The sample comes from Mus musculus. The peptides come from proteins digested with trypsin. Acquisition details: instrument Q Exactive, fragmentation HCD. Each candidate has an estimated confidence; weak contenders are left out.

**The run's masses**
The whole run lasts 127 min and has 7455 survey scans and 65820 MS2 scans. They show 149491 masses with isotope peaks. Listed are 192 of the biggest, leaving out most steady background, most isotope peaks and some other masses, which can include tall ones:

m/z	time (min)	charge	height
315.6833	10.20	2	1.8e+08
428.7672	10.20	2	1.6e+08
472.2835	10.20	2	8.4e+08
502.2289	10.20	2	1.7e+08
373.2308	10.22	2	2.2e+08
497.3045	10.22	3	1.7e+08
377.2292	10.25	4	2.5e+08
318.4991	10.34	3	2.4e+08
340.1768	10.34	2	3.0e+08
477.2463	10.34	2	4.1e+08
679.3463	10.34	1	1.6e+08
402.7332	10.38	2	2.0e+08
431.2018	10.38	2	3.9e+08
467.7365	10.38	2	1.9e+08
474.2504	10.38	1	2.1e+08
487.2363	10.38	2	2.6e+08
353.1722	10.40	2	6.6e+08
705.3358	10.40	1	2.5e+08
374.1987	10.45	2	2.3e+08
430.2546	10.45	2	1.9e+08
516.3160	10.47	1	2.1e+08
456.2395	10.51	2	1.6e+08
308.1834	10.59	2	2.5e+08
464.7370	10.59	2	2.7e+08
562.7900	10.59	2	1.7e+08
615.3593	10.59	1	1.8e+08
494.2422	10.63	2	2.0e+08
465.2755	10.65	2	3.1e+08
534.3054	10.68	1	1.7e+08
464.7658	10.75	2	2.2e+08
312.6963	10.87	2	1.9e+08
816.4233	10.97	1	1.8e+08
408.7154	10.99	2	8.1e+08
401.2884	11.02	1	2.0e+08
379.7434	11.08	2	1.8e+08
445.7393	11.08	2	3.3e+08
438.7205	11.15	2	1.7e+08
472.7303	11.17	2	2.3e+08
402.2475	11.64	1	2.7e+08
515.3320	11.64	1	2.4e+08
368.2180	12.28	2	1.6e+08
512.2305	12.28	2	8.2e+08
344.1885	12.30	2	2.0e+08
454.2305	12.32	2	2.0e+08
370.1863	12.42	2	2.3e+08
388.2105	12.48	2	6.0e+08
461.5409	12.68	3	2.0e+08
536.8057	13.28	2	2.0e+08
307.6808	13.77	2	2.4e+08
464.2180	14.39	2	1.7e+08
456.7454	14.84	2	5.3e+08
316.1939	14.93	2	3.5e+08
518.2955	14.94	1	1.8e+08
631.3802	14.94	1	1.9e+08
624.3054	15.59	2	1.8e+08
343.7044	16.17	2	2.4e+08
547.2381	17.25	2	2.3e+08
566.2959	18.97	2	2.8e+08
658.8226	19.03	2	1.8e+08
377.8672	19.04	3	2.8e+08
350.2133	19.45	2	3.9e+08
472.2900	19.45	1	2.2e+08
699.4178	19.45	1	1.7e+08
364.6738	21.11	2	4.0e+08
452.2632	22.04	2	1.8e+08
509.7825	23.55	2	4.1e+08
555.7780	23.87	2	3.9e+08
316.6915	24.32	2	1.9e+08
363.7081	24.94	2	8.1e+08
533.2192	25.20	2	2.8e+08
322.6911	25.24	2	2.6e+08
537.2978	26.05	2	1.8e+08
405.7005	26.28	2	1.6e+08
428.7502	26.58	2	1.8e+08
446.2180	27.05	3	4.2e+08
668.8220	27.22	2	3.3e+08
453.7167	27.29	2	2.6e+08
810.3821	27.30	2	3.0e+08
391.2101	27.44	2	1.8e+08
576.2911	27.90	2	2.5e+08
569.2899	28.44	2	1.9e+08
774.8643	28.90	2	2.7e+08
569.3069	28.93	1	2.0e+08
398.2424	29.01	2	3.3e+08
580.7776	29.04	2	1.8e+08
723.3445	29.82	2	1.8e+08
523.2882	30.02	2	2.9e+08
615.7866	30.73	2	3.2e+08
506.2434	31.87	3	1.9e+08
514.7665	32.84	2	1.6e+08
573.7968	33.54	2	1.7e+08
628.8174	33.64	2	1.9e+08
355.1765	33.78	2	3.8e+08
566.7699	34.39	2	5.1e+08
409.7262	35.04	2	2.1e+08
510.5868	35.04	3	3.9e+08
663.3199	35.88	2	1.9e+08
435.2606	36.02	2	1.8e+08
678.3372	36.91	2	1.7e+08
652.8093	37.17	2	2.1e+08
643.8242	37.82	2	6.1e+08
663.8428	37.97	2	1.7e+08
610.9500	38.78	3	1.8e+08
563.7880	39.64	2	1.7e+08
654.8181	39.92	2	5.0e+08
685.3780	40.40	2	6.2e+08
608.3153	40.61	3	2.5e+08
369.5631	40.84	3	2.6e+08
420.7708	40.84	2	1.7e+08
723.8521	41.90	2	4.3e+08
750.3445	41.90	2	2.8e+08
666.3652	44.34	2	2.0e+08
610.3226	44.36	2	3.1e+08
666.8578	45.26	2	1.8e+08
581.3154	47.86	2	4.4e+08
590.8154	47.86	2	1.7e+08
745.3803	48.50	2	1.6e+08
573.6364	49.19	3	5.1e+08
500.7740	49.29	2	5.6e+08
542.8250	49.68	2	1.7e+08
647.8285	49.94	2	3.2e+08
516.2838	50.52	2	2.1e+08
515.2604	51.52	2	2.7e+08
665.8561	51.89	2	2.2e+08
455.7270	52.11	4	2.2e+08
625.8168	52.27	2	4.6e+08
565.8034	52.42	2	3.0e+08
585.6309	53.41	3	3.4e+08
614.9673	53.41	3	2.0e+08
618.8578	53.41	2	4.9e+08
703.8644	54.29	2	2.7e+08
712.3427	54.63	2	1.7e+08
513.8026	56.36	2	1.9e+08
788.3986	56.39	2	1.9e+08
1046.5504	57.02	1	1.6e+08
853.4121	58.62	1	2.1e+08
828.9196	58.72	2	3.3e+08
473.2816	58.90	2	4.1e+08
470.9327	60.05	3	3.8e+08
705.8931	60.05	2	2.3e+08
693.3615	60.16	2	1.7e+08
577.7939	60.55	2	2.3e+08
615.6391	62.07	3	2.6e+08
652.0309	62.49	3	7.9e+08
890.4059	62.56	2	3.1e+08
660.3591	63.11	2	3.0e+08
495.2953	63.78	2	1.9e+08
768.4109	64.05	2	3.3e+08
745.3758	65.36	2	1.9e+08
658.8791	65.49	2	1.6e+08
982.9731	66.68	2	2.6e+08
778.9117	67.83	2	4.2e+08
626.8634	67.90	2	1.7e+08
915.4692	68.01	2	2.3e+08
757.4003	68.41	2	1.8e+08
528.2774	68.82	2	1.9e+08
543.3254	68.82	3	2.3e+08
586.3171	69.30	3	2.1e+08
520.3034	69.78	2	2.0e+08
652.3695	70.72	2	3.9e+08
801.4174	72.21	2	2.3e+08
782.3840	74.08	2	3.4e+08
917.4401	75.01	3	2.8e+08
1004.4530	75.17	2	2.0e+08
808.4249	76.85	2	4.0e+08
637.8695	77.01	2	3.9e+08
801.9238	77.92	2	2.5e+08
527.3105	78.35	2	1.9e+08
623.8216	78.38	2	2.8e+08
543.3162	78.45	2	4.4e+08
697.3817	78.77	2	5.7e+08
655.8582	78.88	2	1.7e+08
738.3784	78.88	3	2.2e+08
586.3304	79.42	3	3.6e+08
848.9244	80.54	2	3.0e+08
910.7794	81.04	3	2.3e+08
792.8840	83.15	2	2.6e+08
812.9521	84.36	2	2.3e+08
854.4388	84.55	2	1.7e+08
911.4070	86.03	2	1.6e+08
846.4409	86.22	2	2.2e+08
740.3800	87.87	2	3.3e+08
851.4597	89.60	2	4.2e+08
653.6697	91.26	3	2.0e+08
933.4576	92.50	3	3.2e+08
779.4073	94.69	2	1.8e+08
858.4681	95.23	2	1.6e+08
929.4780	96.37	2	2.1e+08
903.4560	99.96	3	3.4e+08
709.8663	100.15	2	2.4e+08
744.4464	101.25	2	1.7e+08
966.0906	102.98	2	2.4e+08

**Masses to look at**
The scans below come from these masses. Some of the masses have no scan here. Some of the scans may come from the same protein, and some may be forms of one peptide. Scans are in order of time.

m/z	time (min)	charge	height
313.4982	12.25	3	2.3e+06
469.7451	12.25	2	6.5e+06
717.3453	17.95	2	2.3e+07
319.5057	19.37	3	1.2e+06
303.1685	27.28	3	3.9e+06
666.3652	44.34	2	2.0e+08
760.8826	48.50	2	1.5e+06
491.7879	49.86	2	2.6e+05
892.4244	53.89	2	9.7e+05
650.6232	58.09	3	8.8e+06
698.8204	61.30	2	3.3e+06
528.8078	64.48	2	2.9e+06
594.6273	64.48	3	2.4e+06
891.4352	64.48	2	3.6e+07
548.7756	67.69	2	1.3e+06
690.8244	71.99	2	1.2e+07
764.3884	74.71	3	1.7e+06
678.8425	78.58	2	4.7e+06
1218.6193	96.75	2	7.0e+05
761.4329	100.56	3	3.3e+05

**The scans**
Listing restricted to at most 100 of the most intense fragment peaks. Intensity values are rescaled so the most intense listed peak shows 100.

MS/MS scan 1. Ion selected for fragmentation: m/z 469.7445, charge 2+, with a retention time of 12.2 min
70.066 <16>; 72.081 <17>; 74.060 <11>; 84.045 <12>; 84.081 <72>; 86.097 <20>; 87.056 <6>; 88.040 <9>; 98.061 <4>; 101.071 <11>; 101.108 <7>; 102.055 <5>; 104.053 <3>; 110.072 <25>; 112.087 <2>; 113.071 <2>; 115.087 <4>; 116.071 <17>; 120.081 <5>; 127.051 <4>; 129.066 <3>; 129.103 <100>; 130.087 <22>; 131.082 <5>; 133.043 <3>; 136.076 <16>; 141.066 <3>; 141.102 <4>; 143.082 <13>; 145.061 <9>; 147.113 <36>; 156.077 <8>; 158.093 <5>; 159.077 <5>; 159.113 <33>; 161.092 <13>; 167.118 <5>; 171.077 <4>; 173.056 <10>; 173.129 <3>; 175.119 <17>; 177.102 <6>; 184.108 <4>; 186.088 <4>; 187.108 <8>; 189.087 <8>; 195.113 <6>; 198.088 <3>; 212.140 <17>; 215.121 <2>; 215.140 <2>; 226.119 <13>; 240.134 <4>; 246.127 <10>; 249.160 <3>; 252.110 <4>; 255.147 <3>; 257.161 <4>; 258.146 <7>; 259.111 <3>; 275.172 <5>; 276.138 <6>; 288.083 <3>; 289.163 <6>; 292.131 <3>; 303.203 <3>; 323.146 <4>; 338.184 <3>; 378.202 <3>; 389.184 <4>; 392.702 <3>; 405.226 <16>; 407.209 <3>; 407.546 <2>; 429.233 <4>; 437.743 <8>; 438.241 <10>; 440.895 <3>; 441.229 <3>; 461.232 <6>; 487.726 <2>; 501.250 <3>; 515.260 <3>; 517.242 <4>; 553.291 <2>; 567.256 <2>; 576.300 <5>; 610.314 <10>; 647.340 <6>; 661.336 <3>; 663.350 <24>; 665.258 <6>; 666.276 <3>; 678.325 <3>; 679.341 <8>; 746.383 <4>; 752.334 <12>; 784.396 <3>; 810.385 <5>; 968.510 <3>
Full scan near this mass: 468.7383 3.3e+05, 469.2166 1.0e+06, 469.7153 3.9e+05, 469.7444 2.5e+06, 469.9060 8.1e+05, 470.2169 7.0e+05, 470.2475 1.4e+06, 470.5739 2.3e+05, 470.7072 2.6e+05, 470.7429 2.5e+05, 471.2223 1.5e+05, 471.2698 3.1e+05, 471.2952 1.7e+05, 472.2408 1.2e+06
Best candidate: KM[+15.9949]PQYQK [confident]
From: Syntaxin-binding protein 1 (Stxbp1, O08599) (or a close relative)
Peak identities: imm(P) = 70.066 | imm(Q-NH3) = 84.045 | imm(K-NH3) = 84.081 | imm(Q) = 101.071 | a1 = 101.108 | imm(M) = 104.053 | y1-H2O = 129.103 | y1-NH3 = 130.087 | imm(Y) = 136.076 | y1 = 147.113 | b2-CH4SO = 212.140 | y2-H2O = 257.161 | y2-NH3 = 258.146 | b2-NH3 = 259.111 | y2 = 275.172 | b2 = 276.138 | p-CH4SO^2 = 437.743 | y3 = 438.241 | p-NH3^2 = 461.232 | b4 = 501.250 | y5 = 663.350 | y6-CH4SO = 746.383 | y6 = 810.385

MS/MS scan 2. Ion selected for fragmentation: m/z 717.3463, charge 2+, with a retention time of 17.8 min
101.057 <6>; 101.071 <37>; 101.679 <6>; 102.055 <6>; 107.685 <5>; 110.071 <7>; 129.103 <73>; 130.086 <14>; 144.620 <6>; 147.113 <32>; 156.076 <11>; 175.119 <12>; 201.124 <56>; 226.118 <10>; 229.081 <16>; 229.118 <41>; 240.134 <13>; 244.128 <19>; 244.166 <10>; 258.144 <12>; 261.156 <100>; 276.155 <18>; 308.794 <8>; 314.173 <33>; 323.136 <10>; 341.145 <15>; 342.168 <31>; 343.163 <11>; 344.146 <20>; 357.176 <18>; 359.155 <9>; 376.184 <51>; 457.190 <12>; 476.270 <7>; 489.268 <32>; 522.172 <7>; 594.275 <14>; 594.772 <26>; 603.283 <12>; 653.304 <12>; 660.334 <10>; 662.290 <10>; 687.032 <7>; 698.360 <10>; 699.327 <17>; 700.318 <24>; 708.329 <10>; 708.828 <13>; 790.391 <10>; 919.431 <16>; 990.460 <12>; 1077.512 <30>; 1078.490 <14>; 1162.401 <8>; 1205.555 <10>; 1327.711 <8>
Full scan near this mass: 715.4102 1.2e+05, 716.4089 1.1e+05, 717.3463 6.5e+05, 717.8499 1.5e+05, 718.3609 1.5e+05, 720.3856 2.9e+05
Best candidate: DLQSAEKEEQEK [confident]
From: Synaptotagmin-1 (Syt1, P46096)
Peak identities: imm(Q) = 101.071 | imm(E) = 102.055 | y1-H2O = 129.103 | y1-NH3 = 130.086 | y1 = 147.113 | a2 = 201.124 | b2 = 229.118 | y2-H2O = 258.144 | y2 = 276.155 | b3 = 357.176 | y10-H2O^2 = 594.275 | y10-NH3^2 = 594.772 | y10^2 = 603.283 | y5 = 662.290 | p-H2O^2 = 708.329 | p-NH3^2 = 708.828 | y6 = 790.391 | y7 = 919.431 | y8 = 990.460 | y9 = 1077.512 | y10 = 1205.555

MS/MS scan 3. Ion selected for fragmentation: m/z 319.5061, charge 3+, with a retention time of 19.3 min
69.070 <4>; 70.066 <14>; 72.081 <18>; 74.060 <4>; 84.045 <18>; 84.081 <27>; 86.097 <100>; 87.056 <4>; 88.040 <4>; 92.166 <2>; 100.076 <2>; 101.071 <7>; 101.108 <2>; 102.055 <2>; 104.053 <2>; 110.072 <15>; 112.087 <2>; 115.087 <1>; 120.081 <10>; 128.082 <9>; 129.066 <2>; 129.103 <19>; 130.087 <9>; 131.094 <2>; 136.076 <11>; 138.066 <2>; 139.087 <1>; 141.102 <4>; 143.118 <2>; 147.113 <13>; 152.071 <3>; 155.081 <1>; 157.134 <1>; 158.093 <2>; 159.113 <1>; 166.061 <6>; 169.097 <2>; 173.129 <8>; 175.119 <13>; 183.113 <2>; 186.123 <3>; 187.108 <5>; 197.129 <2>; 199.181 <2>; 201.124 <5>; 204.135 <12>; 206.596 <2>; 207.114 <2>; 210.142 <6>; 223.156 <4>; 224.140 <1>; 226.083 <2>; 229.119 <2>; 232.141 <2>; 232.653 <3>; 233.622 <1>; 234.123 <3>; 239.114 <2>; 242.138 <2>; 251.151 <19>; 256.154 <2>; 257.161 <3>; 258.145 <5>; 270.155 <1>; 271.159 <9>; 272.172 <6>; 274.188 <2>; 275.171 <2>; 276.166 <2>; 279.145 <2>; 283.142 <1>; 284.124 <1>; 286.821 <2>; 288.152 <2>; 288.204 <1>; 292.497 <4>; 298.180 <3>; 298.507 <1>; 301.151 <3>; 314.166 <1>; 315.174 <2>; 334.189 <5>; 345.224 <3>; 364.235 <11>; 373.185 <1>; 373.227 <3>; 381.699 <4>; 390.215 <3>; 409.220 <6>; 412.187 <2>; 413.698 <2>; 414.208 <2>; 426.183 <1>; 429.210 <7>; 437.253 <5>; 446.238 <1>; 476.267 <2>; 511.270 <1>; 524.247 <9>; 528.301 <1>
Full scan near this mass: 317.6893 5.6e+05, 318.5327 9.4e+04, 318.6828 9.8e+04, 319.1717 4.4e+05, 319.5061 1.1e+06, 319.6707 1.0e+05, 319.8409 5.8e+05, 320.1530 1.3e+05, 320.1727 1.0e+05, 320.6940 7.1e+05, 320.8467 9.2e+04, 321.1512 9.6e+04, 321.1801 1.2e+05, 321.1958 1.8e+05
Best candidate: IHLM[+15.9949]QNGK [confident]
From: Synaptotagmin-1 (Syt1, P46096) (or a close relative)
Peak identities: y1^2 = 74.060 | imm(Q-NH3) = 84.045 | imm(K-NH3) = 84.081 | imm(L/I) = 86.097 | imm(N) = 87.056 | imm(Q) = 101.071 | imm(K) = 101.108 | imm(M) = 104.053 | imm(H) = 110.072 | y1-H2O = 129.103 | y1-NH3 = 130.087 | y1 = 147.113 | y2-H2O = 186.123 | y2-NH3 = 187.108 | y2 = 204.135 | a2 = 223.156 | b2 = 251.151 | y3-NH3 = 301.151 | b3 = 364.235 | y7-NH3^2 = 413.698 | y4-NH3 = 429.210 | y4 = 446.238 | b4 = 511.270

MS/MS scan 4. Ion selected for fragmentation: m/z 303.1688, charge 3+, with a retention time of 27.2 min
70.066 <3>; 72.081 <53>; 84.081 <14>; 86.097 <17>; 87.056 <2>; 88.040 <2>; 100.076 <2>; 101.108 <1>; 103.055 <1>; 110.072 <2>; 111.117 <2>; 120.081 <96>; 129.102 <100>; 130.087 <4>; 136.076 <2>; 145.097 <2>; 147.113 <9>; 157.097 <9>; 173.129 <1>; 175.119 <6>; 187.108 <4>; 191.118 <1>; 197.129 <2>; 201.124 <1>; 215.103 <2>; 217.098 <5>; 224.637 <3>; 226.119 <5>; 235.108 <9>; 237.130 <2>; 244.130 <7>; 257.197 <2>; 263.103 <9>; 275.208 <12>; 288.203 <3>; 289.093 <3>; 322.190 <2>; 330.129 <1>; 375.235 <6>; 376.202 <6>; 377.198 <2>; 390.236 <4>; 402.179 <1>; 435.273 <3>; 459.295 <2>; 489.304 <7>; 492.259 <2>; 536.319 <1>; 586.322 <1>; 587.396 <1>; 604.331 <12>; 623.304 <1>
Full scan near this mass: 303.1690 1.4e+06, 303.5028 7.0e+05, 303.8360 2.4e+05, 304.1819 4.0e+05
Best candidate: GVFDVDKK [confident]
From: Succinyl-CoA:3-ketoacid coenzyme A transferase 1, mitochondrial (Oxct1, Q9D0K2)
Peak identities: imm(V) = 72.081 | imm(K-NH3) = 84.081 | imm(D) = 88.040 | imm(K) = 101.108 | imm(F) = 120.081 | a2 = 129.102 | y1-NH3 = 130.087 | y1 = 147.113 | b2 = 157.097 | y3-NH3^2 = 187.108 | DV internal = 215.103 | FD-CO internal = 235.108 | DK internal = 244.130 | y2-H2O = 257.197 | FD internal = 263.103 | y2 = 275.208 | DVD internal = 330.129 | y6^2 = 376.202 | y3 = 390.236 | y4 = 489.304 | y5-H2O = 586.322 | y5 = 604.331

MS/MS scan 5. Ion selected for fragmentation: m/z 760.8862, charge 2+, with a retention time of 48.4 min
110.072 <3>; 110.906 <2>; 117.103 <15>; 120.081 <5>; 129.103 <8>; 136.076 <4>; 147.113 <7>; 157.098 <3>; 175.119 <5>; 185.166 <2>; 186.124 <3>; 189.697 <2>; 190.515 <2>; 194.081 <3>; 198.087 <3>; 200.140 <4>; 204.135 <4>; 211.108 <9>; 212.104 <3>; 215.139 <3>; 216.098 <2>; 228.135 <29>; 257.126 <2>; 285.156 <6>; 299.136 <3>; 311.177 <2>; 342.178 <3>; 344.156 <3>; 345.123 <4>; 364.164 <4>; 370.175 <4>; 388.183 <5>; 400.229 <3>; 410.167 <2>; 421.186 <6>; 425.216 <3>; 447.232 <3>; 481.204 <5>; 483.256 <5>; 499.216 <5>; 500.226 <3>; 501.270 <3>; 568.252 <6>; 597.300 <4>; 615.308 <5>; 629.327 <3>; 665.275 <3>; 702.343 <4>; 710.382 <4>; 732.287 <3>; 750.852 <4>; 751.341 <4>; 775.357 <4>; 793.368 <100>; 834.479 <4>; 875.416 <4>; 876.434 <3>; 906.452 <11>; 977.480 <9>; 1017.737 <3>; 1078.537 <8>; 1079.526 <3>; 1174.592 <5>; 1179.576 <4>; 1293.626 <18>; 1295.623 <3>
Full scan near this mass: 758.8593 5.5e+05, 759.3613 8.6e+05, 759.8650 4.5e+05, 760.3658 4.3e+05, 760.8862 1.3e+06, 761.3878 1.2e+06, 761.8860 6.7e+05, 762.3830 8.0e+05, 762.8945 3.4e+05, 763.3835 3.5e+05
Best candidate: VQGGTTAIPGAFGC[+57.0215]GK [confident]
From: V-type proton ATPase catalytic subunit A (Atp6v1a, P50516)
Peak identities: imm(F) = 120.081 | y1-H2O = 129.103 | y1 = 147.113 | y2-H2O = 186.124 | GGT-H2O internal = 198.087 | a2 = 200.140 | y2 = 204.135 | b2-NH3 = 211.108 | GGT internal = 216.098 | b2 = 228.135 | b3 = 285.156 | b4 = 342.178 | QGGT internal = 344.156 | y3 = 364.164 | y4 = 421.186 | b5-H2O = 425.216 | y5 = 568.252 | b7-H2O = 597.300 | b7 = 615.308 | y15-H2O^2 = 702.343 | b8-H2O = 710.382 | y8 = 793.368 | y9 = 906.452 | y10 = 977.480 | y11 = 1078.537 | y12 = 1179.576 | y14 = 1293.626

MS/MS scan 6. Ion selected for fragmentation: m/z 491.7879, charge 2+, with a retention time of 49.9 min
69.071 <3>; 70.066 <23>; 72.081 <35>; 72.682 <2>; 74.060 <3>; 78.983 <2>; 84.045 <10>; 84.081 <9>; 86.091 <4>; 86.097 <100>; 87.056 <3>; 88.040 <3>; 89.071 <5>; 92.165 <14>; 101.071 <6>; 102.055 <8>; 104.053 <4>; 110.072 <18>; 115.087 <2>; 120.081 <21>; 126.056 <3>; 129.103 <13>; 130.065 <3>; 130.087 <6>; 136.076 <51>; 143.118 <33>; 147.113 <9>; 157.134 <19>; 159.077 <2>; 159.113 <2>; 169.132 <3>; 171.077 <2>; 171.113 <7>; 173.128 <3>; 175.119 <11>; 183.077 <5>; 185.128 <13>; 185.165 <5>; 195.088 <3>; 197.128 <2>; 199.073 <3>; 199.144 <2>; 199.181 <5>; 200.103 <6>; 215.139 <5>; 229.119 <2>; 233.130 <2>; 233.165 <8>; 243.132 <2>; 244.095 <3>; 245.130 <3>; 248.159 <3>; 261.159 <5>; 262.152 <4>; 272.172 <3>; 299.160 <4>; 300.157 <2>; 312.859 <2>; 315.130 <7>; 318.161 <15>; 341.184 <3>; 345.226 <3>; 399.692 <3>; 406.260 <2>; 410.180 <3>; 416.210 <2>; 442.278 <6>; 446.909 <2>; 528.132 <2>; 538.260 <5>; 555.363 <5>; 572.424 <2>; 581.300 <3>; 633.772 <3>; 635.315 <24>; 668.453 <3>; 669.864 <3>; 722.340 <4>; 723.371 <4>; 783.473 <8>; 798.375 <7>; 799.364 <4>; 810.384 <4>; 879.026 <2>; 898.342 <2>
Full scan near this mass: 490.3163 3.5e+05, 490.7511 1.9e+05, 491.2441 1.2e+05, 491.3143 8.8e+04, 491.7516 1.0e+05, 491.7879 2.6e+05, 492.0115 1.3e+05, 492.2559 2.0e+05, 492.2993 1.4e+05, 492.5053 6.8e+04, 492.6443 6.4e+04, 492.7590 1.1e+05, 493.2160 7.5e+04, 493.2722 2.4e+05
Best candidate: AQDLLAVPR [confident]
From: E3 ubiquitin-protein ligase LRSAM1 (Lrsam1, Q80ZI6)
Peak identities: imm(P) = 70.066 | imm(V) = 72.081 | imm(Q-NH3) = 84.045 | imm(L/I) = 86.097 | imm(D) = 88.040 | imm(Q) = 101.071 | y1 = 175.119 | b2-NH3 = 183.077 | b2 = 200.103 | y2 = 272.172 | b3 = 315.130 | y4 = 442.278 | y5 = 555.363 | y6 = 668.453 | y7 = 783.473

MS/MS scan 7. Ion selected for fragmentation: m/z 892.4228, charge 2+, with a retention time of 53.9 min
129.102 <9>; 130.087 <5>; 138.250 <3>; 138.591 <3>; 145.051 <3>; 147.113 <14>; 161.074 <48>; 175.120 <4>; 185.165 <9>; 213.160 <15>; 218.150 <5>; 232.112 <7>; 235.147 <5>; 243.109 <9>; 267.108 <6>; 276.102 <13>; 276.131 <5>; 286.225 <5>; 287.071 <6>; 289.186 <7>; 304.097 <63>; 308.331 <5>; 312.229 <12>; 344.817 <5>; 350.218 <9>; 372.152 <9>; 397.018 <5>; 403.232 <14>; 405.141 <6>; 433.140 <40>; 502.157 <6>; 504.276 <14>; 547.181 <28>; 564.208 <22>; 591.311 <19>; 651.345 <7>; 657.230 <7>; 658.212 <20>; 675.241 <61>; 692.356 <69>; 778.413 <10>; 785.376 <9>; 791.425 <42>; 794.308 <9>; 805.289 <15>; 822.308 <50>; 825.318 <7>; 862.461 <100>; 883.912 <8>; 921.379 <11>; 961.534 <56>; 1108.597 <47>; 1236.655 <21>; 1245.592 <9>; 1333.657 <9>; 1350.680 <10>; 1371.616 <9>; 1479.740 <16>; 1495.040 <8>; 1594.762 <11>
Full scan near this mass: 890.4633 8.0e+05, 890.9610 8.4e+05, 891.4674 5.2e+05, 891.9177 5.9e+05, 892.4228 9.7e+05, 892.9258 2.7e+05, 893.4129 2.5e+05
Best candidate: [+57.0215]-MDENEFVAVTSTNAAK [likely]
From: Dihydropyrimidinase-related protein 4 (Dpysl4, O35098), if the peptide is right
Peak identities: y1-H2O = 129.102 | y1-NH3 = 130.087 | y1 = 147.113 | a1 = 161.074 | y2 = 218.150 | a2 = 276.102 | y3 = 289.186 | b2 = 304.097 | y4 = 403.232 | a3 = 405.141 | b3 = 433.140 | y5 = 504.276 | b4 = 547.181 | y6 = 591.311 | b5-H2O = 658.212 | y7 = 692.356 | y8 = 791.425 | b6-H2O = 805.289 | y9 = 862.461 | y10 = 961.534 | y11 = 1108.597

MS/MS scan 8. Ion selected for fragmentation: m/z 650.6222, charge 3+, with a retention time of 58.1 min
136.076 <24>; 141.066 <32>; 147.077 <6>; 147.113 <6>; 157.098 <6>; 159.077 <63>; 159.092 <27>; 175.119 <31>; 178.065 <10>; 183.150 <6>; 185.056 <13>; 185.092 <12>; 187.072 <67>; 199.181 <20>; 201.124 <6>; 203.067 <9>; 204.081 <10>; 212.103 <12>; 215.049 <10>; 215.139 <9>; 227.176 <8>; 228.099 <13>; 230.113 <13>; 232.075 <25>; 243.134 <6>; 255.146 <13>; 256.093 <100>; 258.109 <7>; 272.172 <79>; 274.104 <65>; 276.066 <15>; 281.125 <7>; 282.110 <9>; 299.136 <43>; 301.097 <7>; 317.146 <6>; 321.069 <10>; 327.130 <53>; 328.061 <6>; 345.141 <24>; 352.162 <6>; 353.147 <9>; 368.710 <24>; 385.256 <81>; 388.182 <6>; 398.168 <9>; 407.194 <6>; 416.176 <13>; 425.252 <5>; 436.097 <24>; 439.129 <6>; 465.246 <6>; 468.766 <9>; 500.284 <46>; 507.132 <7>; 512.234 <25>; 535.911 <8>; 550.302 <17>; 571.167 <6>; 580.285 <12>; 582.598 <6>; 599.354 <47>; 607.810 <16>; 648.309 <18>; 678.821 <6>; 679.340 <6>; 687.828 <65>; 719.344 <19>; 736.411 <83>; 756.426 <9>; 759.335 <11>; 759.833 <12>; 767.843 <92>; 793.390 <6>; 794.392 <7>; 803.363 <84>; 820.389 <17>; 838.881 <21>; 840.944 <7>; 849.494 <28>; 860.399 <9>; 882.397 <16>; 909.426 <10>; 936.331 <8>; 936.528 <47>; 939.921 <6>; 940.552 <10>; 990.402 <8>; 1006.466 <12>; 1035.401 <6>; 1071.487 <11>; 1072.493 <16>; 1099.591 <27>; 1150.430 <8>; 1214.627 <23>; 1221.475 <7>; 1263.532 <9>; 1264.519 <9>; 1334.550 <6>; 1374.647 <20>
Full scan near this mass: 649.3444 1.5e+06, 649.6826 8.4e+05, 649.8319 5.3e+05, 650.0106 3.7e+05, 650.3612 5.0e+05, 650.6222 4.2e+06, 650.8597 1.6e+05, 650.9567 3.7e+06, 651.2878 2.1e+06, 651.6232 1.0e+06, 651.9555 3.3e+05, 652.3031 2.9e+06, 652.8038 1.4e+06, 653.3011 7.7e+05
Best candidate: ADSAAC[+57.0215]C[+57.0215]DYSLHVDIPR [confident]
From: Dihydropyrimidinase-related protein 4 (Dpysl4, O35098)
Peak identities: imm(Y) = 136.076 | a2 = 159.077 | y1 = 175.119 | DS-H2O internal = 185.056 | b2 = 187.072 | SL internal = 201.124 | DS internal = 203.067 | AC[+57.0215]-CO internal = 204.081 | SAA-H2O internal = 212.103 | SAA internal = 230.113 | AC[+57.0215] internal = 232.075 | y2-NH3 = 255.146 | b3-H2O = 256.093 | y2 = 272.172 | b3 = 274.104 | C[+57.0215]D internal = 276.066 | a4 = 317.146 | C[+57.0215]C[+57.0215] internal = 321.069 | b4-H2O = 327.130 | b4 = 345.141 | HVD internal = 352.162 | y6^2 = 368.710 | y3 = 385.256 | a5 = 388.182 | b5-H2O = 398.168 | b5 = 416.176 | y7^2 = 425.252 | C[+57.0215]C[+57.0215]D internal = 436.097 | C[+57.0215]DY internal = 439.129 | LHVD internal = 465.246 | y8^2 = 468.766 | y4 = 500.284 | AC[+57.0215]C[+57.0215]D internal = 507.132 | y9^2 = 550.302 | y5 = 599.354 | y10^2 = 607.810 | y11-H2O^2 = 678.821 | y11^2 = 687.828 | y6 = 736.411 | y12-NH3^2 = 759.335 | y12-NH3^2+i = 759.833 | y12^2 = 767.843 | y13^2 = 803.363 | y14^2 = 838.881 | y7 = 849.494 | y15^2 = 882.397 | y8 = 936.528 | y9 = 1099.591 | y10 = 1214.627 | y11 = 1374.647

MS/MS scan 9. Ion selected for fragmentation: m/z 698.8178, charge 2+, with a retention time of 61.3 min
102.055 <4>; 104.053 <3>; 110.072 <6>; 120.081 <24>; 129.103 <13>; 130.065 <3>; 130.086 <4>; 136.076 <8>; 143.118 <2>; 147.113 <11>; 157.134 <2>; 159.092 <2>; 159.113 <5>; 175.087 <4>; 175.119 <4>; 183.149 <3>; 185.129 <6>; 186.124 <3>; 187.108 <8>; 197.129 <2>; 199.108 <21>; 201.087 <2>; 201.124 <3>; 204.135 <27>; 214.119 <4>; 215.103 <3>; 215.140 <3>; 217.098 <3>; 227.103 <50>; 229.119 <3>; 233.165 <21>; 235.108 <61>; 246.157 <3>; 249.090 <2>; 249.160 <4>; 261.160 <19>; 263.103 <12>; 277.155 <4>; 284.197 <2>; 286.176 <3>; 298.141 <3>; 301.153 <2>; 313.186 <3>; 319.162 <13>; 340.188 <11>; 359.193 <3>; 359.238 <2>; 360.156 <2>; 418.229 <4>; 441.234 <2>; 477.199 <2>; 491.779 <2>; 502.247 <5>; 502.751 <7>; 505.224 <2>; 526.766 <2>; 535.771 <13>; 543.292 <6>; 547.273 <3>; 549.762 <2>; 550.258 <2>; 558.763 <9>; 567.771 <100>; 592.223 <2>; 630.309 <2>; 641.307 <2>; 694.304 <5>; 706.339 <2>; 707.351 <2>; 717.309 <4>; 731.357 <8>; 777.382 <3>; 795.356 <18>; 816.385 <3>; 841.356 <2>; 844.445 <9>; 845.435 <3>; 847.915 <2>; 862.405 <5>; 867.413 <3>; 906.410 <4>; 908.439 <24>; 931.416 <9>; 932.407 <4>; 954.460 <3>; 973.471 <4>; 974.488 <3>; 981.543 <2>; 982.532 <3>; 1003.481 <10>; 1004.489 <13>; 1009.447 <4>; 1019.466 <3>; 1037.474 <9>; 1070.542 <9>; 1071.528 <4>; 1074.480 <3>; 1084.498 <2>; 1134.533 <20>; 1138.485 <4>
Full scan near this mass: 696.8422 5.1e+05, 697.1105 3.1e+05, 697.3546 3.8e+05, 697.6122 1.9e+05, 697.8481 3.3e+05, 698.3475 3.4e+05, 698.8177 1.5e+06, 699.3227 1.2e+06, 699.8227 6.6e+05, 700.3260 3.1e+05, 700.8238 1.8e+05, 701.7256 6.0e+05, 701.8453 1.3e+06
Best candidate: DFPELTM[+15.9949]EVDGK [confident]
From: V-type proton ATPase catalytic subunit A (Atp6v1a, P50516)
Peak identities: imm(E) = 102.055 | imm(M) = 104.053 | imm(F) = 120.081 | y1-H2O = 129.103 | y1-NH3 = 130.086 | y1 = 147.113 | y2-H2O = 186.124 | y2-NH3 = 187.108 | LT-H2O internal = 197.129 | PE-CO internal = 199.108 | EV-CO internal = 201.124 | y2 = 204.135 | VD internal = 215.103 | LT internal = 215.140 | PE internal = 227.103 | EV internal = 229.119 | a2 = 235.108 | TM[+15.9949] internal = 249.090 | b2 = 263.103 | y3-H2O = 301.153 | y3 = 319.162 | PEL internal = 340.188 | b3 = 360.156 | y4 = 418.229 | PELT internal = 441.234 | TM[+15.9949]EV internal = 477.199 | y10-CH4SO^2 = 535.771 | y5 = 547.273 | y10-H2O^2 = 558.763 | y10^2 = 567.771 | y6-CH4SO = 630.309 | y11^2 = 641.307 | y6 = 694.304 | PELTM[+15.9949]E internal = 717.309 | y7-CH4SO = 731.357 | y7 = 795.356 | y8-CH4SO = 844.445 | y8 = 908.439 | y9-H2O = 1019.466 | y9 = 1037.474 | y10-CH4SO = 1070.542 | y10 = 1134.533

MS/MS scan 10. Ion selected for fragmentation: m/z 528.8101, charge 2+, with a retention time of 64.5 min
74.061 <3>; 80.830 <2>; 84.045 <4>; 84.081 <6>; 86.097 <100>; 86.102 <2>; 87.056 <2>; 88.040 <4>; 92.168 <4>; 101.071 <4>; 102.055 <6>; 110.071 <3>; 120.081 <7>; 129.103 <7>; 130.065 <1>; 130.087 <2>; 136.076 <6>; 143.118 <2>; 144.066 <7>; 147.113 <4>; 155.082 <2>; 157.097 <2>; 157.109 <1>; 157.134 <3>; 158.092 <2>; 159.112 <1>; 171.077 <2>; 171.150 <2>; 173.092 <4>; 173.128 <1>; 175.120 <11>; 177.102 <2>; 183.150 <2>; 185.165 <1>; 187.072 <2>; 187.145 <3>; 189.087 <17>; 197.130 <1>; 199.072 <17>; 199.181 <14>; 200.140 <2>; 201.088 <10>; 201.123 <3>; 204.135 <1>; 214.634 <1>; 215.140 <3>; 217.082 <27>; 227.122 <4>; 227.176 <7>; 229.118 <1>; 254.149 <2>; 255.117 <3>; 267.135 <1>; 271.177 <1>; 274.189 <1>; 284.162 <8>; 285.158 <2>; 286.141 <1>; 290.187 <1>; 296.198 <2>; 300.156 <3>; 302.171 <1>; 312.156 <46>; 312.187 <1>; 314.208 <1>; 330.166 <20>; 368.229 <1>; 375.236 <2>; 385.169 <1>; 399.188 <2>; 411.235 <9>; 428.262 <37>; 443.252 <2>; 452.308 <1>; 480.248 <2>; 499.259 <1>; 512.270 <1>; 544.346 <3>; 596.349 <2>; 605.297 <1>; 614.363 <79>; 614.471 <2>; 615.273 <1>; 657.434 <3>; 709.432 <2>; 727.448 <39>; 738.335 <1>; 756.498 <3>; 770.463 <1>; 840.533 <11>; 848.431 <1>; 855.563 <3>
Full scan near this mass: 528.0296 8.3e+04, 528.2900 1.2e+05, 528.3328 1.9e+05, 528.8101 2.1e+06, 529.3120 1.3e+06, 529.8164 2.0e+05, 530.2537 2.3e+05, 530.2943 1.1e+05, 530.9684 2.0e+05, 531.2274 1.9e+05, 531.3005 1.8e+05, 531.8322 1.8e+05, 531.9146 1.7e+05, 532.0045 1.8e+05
Best candidate: DTLLSVPGVR [confident]
From: Probable proton-coupled zinc antiporter SLC30A3 (Slc30a3, P97441)
Peak identities: imm(T) = 74.061 | imm(L/I) = 86.097 | a1 = 88.040 | GV-CO internal = 129.103 | PG internal = 155.082 | GV internal = 157.097 | y1-H2O = 157.109 | y1-NH3 = 158.092 | LS-CO internal = 173.128 | y1 = 175.120 | TL-CO internal = 187.145 | a2 = 189.087 | VP internal = 197.130 | b2-H2O = 199.072 | LL-CO internal = 199.181 | LS internal = 201.123 | TL internal = 215.140 | b2 = 217.082 | LL internal = 227.176 | VPG internal = 254.149 | y2 = 274.189 | SVP internal = 284.162 | LLS-H2O internal = 296.198 | a3 = 302.171 | b3-H2O = 312.156 | LLS internal = 314.208 | b3 = 330.166 | y4-NH3 = 411.235 | y4 = 428.262 | b4 = 443.252 | b5-H2O = 512.270 | y6-H2O = 596.349 | y6 = 614.363 | y7-H2O = 709.432 | y7 = 727.448 | y8 = 840.533
Further peaks fit a co-eluting peptide: AEVVLGNIIK, charge 2, m/z 528.33; its peaks: y1 = 147.113 | b2 = 201.088 | b3 = 300.156 | y5 = 544.346 | y6 = 657.434 | y7 = 756.498 | y8 = 855.563

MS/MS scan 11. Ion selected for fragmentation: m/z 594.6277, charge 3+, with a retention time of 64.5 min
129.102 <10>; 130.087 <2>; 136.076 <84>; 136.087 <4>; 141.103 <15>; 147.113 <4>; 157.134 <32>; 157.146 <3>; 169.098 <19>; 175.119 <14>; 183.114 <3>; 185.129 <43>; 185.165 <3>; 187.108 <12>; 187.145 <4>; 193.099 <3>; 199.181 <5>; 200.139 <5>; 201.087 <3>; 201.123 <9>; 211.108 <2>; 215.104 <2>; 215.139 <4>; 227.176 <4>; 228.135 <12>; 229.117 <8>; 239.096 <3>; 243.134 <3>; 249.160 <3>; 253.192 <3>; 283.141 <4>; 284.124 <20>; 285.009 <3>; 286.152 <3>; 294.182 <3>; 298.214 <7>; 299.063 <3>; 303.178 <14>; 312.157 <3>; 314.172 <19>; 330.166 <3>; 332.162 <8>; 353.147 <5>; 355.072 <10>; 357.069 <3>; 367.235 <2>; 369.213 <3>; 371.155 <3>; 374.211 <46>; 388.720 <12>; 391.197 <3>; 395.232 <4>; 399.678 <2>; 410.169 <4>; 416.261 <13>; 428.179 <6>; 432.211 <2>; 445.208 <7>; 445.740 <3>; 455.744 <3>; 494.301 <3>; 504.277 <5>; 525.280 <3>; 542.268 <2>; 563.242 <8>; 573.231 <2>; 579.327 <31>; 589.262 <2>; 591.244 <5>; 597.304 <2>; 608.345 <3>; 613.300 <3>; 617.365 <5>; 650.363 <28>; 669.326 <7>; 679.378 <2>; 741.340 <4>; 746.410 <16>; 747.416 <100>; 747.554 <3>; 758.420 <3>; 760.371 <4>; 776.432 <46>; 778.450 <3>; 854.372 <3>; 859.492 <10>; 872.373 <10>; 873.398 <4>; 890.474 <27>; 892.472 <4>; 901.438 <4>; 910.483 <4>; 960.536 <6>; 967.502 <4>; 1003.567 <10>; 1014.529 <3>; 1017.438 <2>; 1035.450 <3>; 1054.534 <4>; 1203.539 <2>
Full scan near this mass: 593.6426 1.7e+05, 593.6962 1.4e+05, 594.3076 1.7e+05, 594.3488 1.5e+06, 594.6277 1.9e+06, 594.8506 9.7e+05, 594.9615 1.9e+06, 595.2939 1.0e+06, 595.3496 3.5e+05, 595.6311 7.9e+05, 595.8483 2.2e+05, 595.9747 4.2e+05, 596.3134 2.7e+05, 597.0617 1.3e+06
Best candidate: LAEMPADSGYPAYLGAR [confident]
From: V-type proton ATPase catalytic subunit A (Atp6v1a, P50516)
Peak identities: imm(Y) = 136.076 | PA-CO internal = 141.103 | a2 = 157.134 | PA internal = 169.098 | y1 = 175.119 | b2 = 185.129 | AE internal = 201.087 | PAD internal = 284.124 | y3-NH3 = 286.152 | y3 = 303.178 | b3 = 314.172 | YPA internal = 332.162 | PADS internal = 371.155 | y7^2 = 374.211 | y4 = 416.261 | PADSG internal = 428.179 | b4 = 445.208 | y8^2 = 455.744 | b5 = 542.268 | y5 = 579.327 | PADSGY internal = 591.244 | b6 = 613.300 | y6 = 650.363 | y13^2 = 669.326 | y7 = 747.416 | b9-H2O = 854.372 | y8 = 910.483 | y9 = 967.502 | b10-H2O = 1017.438 | b10 = 1035.450 | y10 = 1054.534 | b12 = 1203.539
Further peaks fit a co-eluting peptide: ALINPANVTFK, charge 2, m/z 594.34; its peaks: y1 = 147.113 | y2 = 294.182 | b3 = 298.214 | y3 = 395.232 | y4 = 494.301 | y5 = 608.345 | y6 = 679.378 | y7 = 776.432 | y8 = 890.474

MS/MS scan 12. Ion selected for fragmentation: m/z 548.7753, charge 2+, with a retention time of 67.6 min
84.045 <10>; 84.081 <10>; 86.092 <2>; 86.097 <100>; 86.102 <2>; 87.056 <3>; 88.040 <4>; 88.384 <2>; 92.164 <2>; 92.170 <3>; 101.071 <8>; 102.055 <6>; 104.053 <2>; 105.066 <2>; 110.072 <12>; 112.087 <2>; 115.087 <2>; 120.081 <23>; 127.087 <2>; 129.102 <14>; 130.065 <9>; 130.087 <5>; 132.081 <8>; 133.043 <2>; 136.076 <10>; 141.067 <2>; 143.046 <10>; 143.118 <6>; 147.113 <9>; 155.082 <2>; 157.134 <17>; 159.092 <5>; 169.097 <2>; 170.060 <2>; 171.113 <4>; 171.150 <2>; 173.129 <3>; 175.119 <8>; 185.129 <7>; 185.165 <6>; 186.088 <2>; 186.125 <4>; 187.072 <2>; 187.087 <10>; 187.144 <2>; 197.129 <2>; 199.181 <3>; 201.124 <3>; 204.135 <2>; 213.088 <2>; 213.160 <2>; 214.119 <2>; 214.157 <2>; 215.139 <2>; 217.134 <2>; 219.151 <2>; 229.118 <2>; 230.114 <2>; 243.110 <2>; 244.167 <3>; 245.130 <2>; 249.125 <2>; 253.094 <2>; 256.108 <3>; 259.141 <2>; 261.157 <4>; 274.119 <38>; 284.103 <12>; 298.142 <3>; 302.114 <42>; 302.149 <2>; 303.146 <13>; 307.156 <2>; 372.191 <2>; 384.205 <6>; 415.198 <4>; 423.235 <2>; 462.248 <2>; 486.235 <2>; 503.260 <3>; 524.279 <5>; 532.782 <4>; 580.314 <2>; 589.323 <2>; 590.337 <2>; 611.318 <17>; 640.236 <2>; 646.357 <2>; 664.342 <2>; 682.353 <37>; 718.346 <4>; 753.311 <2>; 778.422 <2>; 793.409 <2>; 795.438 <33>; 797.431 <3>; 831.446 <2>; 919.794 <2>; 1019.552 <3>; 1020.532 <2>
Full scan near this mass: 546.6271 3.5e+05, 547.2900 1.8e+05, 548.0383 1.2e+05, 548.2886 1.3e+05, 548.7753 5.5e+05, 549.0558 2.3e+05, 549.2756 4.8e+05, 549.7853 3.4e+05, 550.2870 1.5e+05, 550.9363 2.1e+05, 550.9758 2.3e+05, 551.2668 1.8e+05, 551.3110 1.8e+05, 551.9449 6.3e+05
Best candidate: DWLASTFTR [confident]
From: Dual specificity calcium/calmodulin-dependent 3',5'-cyclic nucleotide phosphodiesterase 1A (Pde1a, Q61481) (or a close relative)
Peak identities: imm(L/I) = 86.097 | a1 = 88.040 | imm(R-NH3) = 112.087 | imm(F) = 120.081 | LA-CO internal = 157.134 | imm(W) = 159.092 | y1 = 175.119 | LA internal = 185.129 | TF internal = 249.125 | y2-NH3 = 259.141 | a2 = 274.119 | b2-H2O = 284.103 | b2 = 302.114 | b3 = 415.198 | y3 = 423.235 | b4 = 486.235 | y4 = 524.279 | y5 = 611.318 | y6-H2O = 664.342 | y6 = 682.353 | y7 = 795.438

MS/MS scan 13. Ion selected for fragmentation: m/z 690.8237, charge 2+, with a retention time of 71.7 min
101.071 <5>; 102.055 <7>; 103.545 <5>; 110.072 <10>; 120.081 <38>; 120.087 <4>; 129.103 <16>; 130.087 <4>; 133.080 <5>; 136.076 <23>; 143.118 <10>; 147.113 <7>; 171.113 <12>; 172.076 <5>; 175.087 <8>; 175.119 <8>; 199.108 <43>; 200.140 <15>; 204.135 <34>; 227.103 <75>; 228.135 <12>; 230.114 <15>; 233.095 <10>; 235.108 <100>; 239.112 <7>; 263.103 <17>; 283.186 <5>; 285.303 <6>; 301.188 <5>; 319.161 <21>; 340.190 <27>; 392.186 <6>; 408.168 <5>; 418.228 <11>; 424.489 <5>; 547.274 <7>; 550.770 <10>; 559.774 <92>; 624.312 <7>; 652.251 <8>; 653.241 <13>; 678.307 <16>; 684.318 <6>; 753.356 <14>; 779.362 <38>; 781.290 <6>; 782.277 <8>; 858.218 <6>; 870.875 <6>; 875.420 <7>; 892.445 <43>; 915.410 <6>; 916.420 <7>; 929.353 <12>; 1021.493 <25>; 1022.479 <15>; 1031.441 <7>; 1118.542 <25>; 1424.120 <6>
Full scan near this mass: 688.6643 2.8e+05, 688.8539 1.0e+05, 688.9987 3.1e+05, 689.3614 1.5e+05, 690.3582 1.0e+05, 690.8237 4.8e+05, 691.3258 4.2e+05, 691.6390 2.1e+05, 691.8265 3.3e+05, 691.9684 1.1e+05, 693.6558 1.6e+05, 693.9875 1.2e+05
Against scan 9, the neutral mass is about 15.99 Da lighter. Recurring here: that scan's b2, y1, y2, y3, y4 and y5. Shifted by that mass, divided by the ion's charge: scan 9's y7 to 779.362, y8 to 892.445, y9 to 1021.493, y10 to 1118.542, y10^2 to 559.774.
Best candidate: DFPELTMEVDGK [confident]
From: V-type proton ATPase catalytic subunit A (Atp6v1a, P50516)
Peak identities: imm(E) = 102.055 | imm(F) = 120.081 | y1-H2O = 129.103 | y1-NH3 = 130.087 | y1 = 147.113 | PE-CO internal = 199.108 | y2 = 204.135 | PE internal = 227.103 | TM internal = 233.095 | a2 = 235.108 | b2 = 263.103 | y3 = 319.161 | PEL internal = 340.190 | y4 = 418.228 | y5 = 547.274 | y10-H2O^2 = 550.770 | y10^2 = 559.774 | y7 = 779.362 | y8-NH3 = 875.420 | y8 = 892.445 | y9 = 1021.493 | y10 = 1118.542

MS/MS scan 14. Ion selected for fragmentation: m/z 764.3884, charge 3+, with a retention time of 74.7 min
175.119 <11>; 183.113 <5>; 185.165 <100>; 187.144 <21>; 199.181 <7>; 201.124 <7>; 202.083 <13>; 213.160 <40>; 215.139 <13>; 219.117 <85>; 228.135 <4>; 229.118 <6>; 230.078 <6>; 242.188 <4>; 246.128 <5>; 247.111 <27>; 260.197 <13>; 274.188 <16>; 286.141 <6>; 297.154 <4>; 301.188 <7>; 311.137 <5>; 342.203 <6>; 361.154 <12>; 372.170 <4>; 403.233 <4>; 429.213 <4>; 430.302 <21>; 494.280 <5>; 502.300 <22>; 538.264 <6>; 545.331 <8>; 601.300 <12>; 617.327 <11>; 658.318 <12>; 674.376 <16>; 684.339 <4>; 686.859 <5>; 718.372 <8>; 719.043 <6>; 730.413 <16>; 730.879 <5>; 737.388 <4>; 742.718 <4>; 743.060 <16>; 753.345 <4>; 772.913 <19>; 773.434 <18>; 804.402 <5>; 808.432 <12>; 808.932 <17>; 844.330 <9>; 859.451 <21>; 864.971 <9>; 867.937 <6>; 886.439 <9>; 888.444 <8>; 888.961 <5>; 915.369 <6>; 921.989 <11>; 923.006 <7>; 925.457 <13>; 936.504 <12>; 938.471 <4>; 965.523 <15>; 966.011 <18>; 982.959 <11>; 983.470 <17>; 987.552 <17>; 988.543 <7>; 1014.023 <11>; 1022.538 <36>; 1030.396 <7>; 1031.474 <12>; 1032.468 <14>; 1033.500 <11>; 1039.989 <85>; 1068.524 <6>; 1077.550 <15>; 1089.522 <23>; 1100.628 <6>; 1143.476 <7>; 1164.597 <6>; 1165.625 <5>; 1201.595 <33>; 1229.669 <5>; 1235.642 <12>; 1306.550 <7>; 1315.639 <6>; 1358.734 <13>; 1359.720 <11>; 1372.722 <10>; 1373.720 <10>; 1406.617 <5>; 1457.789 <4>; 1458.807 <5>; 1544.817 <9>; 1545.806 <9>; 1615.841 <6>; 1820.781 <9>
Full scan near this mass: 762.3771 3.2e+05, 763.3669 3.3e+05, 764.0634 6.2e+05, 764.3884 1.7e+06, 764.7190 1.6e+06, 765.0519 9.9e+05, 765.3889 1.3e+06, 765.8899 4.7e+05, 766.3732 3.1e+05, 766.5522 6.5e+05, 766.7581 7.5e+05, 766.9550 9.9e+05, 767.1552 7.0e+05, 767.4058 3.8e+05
Best candidate: IVNDDQSFHADLYVEDGLIK [confident]
From: Dihydropyrimidinase-related protein 4 (Dpysl4, O35098)
Peak identities: a2 = 185.165 | y3^2 = 187.144 | b2 = 213.160 | y2-H2O = 242.188 | y2 = 260.197 | DGL internal = 286.141 | y4 = 430.302 | y5 = 545.331 | y6 = 674.376 | y12^2 = 686.859 | y7 = 773.434 | y15^2 = 867.937 | y16^2 = 925.457 | y8 = 936.504 | y17^2 = 982.959 | y18-NH3^2 = 1031.474 | y18^2 = 1039.989 | y19^2 = 1089.522 | y11 = 1235.642 | y12 = 1372.722 | y12+i = 1373.720

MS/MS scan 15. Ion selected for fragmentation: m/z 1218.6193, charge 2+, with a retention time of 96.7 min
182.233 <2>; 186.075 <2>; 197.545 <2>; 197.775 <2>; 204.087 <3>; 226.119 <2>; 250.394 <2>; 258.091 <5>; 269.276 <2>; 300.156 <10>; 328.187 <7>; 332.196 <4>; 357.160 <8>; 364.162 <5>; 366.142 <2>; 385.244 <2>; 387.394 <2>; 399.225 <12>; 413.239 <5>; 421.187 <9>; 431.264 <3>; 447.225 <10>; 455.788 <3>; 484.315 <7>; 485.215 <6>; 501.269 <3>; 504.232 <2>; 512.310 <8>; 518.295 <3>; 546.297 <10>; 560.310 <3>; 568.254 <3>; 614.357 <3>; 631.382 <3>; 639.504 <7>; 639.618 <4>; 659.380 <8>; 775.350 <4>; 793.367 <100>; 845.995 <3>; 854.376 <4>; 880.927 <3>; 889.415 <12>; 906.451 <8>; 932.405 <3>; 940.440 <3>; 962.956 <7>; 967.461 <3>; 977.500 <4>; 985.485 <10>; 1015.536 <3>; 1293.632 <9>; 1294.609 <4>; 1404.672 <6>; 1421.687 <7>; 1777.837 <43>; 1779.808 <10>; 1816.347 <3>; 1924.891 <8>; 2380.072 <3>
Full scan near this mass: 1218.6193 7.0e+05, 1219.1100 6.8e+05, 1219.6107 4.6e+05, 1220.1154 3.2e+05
Compared with scan 5, the neutral mass is about 915.47 Da heavier. Shared peaks include scan 5's y3, y4, y5, y8, y9, y10 and y14.
Best candidate: VLDALFPC[+57.0215]VQGGTTAIPGAFGC[+57.0215]GK [confident]
From: V-type proton ATPase catalytic subunit A (Atp6v1a, P50516)
Peak identities: PGA internal = 226.119 | PC[+57.0215] internal = 258.091 | LDA internal = 300.156 | b3 = 328.187 | ALF internal = 332.196 | PC[+57.0215]V internal = 357.160 | y3 = 364.162 | b4 = 399.225 | LDAL internal = 413.239 | y4 = 421.187 | DALF internal = 447.225 | a5 = 484.315 | PC[+57.0215]VQ internal = 485.215 | b5 = 512.310 | y5 = 568.254 | a6 = 631.382 | b6 = 659.380 | y8 = 793.367 | y18^2 = 889.415 | y9 = 906.451 | y19^2 = 962.956 | y10 = 977.500 | b9 = 1015.536 | y14 = 1293.632 | y15-NH3 = 1404.672 | y15 = 1421.687 | y18 = 1777.837 | y19 = 1924.891

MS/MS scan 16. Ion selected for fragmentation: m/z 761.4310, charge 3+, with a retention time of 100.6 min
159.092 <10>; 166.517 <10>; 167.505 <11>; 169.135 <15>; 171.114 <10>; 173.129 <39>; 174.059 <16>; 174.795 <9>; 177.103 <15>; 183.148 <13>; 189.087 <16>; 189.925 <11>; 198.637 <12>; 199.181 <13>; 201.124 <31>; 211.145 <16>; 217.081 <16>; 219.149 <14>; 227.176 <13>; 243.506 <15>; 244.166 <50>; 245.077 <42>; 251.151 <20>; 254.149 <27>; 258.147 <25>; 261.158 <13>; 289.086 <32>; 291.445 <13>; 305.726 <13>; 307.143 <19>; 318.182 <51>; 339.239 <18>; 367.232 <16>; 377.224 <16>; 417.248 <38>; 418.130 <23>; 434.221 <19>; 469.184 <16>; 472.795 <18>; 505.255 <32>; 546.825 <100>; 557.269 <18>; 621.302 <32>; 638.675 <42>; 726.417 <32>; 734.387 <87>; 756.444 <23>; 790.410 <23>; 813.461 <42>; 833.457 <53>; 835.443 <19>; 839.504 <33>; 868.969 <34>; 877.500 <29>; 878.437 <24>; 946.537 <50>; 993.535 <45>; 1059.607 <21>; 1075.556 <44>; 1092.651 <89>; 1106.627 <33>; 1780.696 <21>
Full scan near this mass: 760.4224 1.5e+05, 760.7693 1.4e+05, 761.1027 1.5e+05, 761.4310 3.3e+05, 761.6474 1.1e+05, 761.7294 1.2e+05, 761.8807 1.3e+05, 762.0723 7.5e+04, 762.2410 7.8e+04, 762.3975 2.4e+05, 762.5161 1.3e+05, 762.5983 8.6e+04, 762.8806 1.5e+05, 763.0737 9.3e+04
Best candidate: DTPAVHIPPFIPGVISEHLIK at M+2 [probable]
From: Protein phosphatase 1 regulatory subunit 17 (Ppp1r17, Q9Z2E4)
Peak identities: a2 = 189.087 | b2 = 217.081 | PGV internal = 254.149 | y10^2 = 546.825 | b6 = 621.302 | y6 = 726.417 | b7 = 734.387 | y7 = 839.504 | b10 = 1075.556 | y10 = 1092.651

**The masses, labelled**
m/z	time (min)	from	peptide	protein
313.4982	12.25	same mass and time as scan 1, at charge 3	KM[+15.9949]PQYQK	Stxbp1 (or a close relative)
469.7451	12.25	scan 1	KM[+15.9949]PQYQK	Stxbp1 (or a close relative)
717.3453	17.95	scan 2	DLQSAEKEEQEK	Syt1
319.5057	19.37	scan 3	IHLM[+15.9949]QNGK	Syt1 (or a close relative)
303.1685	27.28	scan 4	GVFDVDKK	Oxct1
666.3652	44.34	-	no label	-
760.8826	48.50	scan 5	VQGGTTAIPGAFGC[+57.0215]GK	Atp6v1a
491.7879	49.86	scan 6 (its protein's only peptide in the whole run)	AQDLLAVPR	Lrsam1 (rests on one peptide)
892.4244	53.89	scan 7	[+57.0215]-MDENEFVAVTSTNAAK (uncertain)	Dpysl4, if the peptide is right
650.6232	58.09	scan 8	ADSAAC[+57.0215]C[+57.0215]DYSLHVDIPR	Dpysl4
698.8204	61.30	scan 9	DFPELTM[+15.9949]EVDGK	Atp6v1a
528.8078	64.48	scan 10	DTLLSVPGVR	Slc30a3
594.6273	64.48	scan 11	LAEMPADSGYPAYLGAR	Atp6v1a
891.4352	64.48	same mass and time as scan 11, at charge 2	LAEMPADSGYPAYLGAR	Atp6v1a
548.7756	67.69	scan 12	DWLASTFTR	Pde1a (or a close relative)
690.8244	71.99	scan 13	DFPELTMEVDGK	Atp6v1a
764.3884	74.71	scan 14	IVNDDQSFHADLYVEDGLIK	Dpysl4
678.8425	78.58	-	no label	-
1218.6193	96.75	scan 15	VLDALFPC[+57.0215]VQGGTTAIPGAFGC[+57.0215]GK	Atp6v1a
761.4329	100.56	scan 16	DTPAVHIPPFIPGVISEHLIK at M+2	Ppp1r17

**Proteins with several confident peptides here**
- Scans 2 and 3: 2 peptides of Synaptotagmin-1 (Syt1, P46096). These scans cover residues 261-272 and 314-321 of its 421 residues. 1 of the peptides could also come from a close relative.
- Scans 5, 9, 11, 13 and 15: 4 peptides of V-type proton ATPase catalytic subunit A (Atp6v1a, P50516). These scans cover residues 233-256, 290-301 and 365-381 of its 617 residues.
- Scans 8 and 14: 2 peptides of Dihydropyrimidinase-related protein 4 (Dpysl4, O35098). These scans cover residues 24-43 and 127-143 of its 572 residues. Scan 7 may belong here too.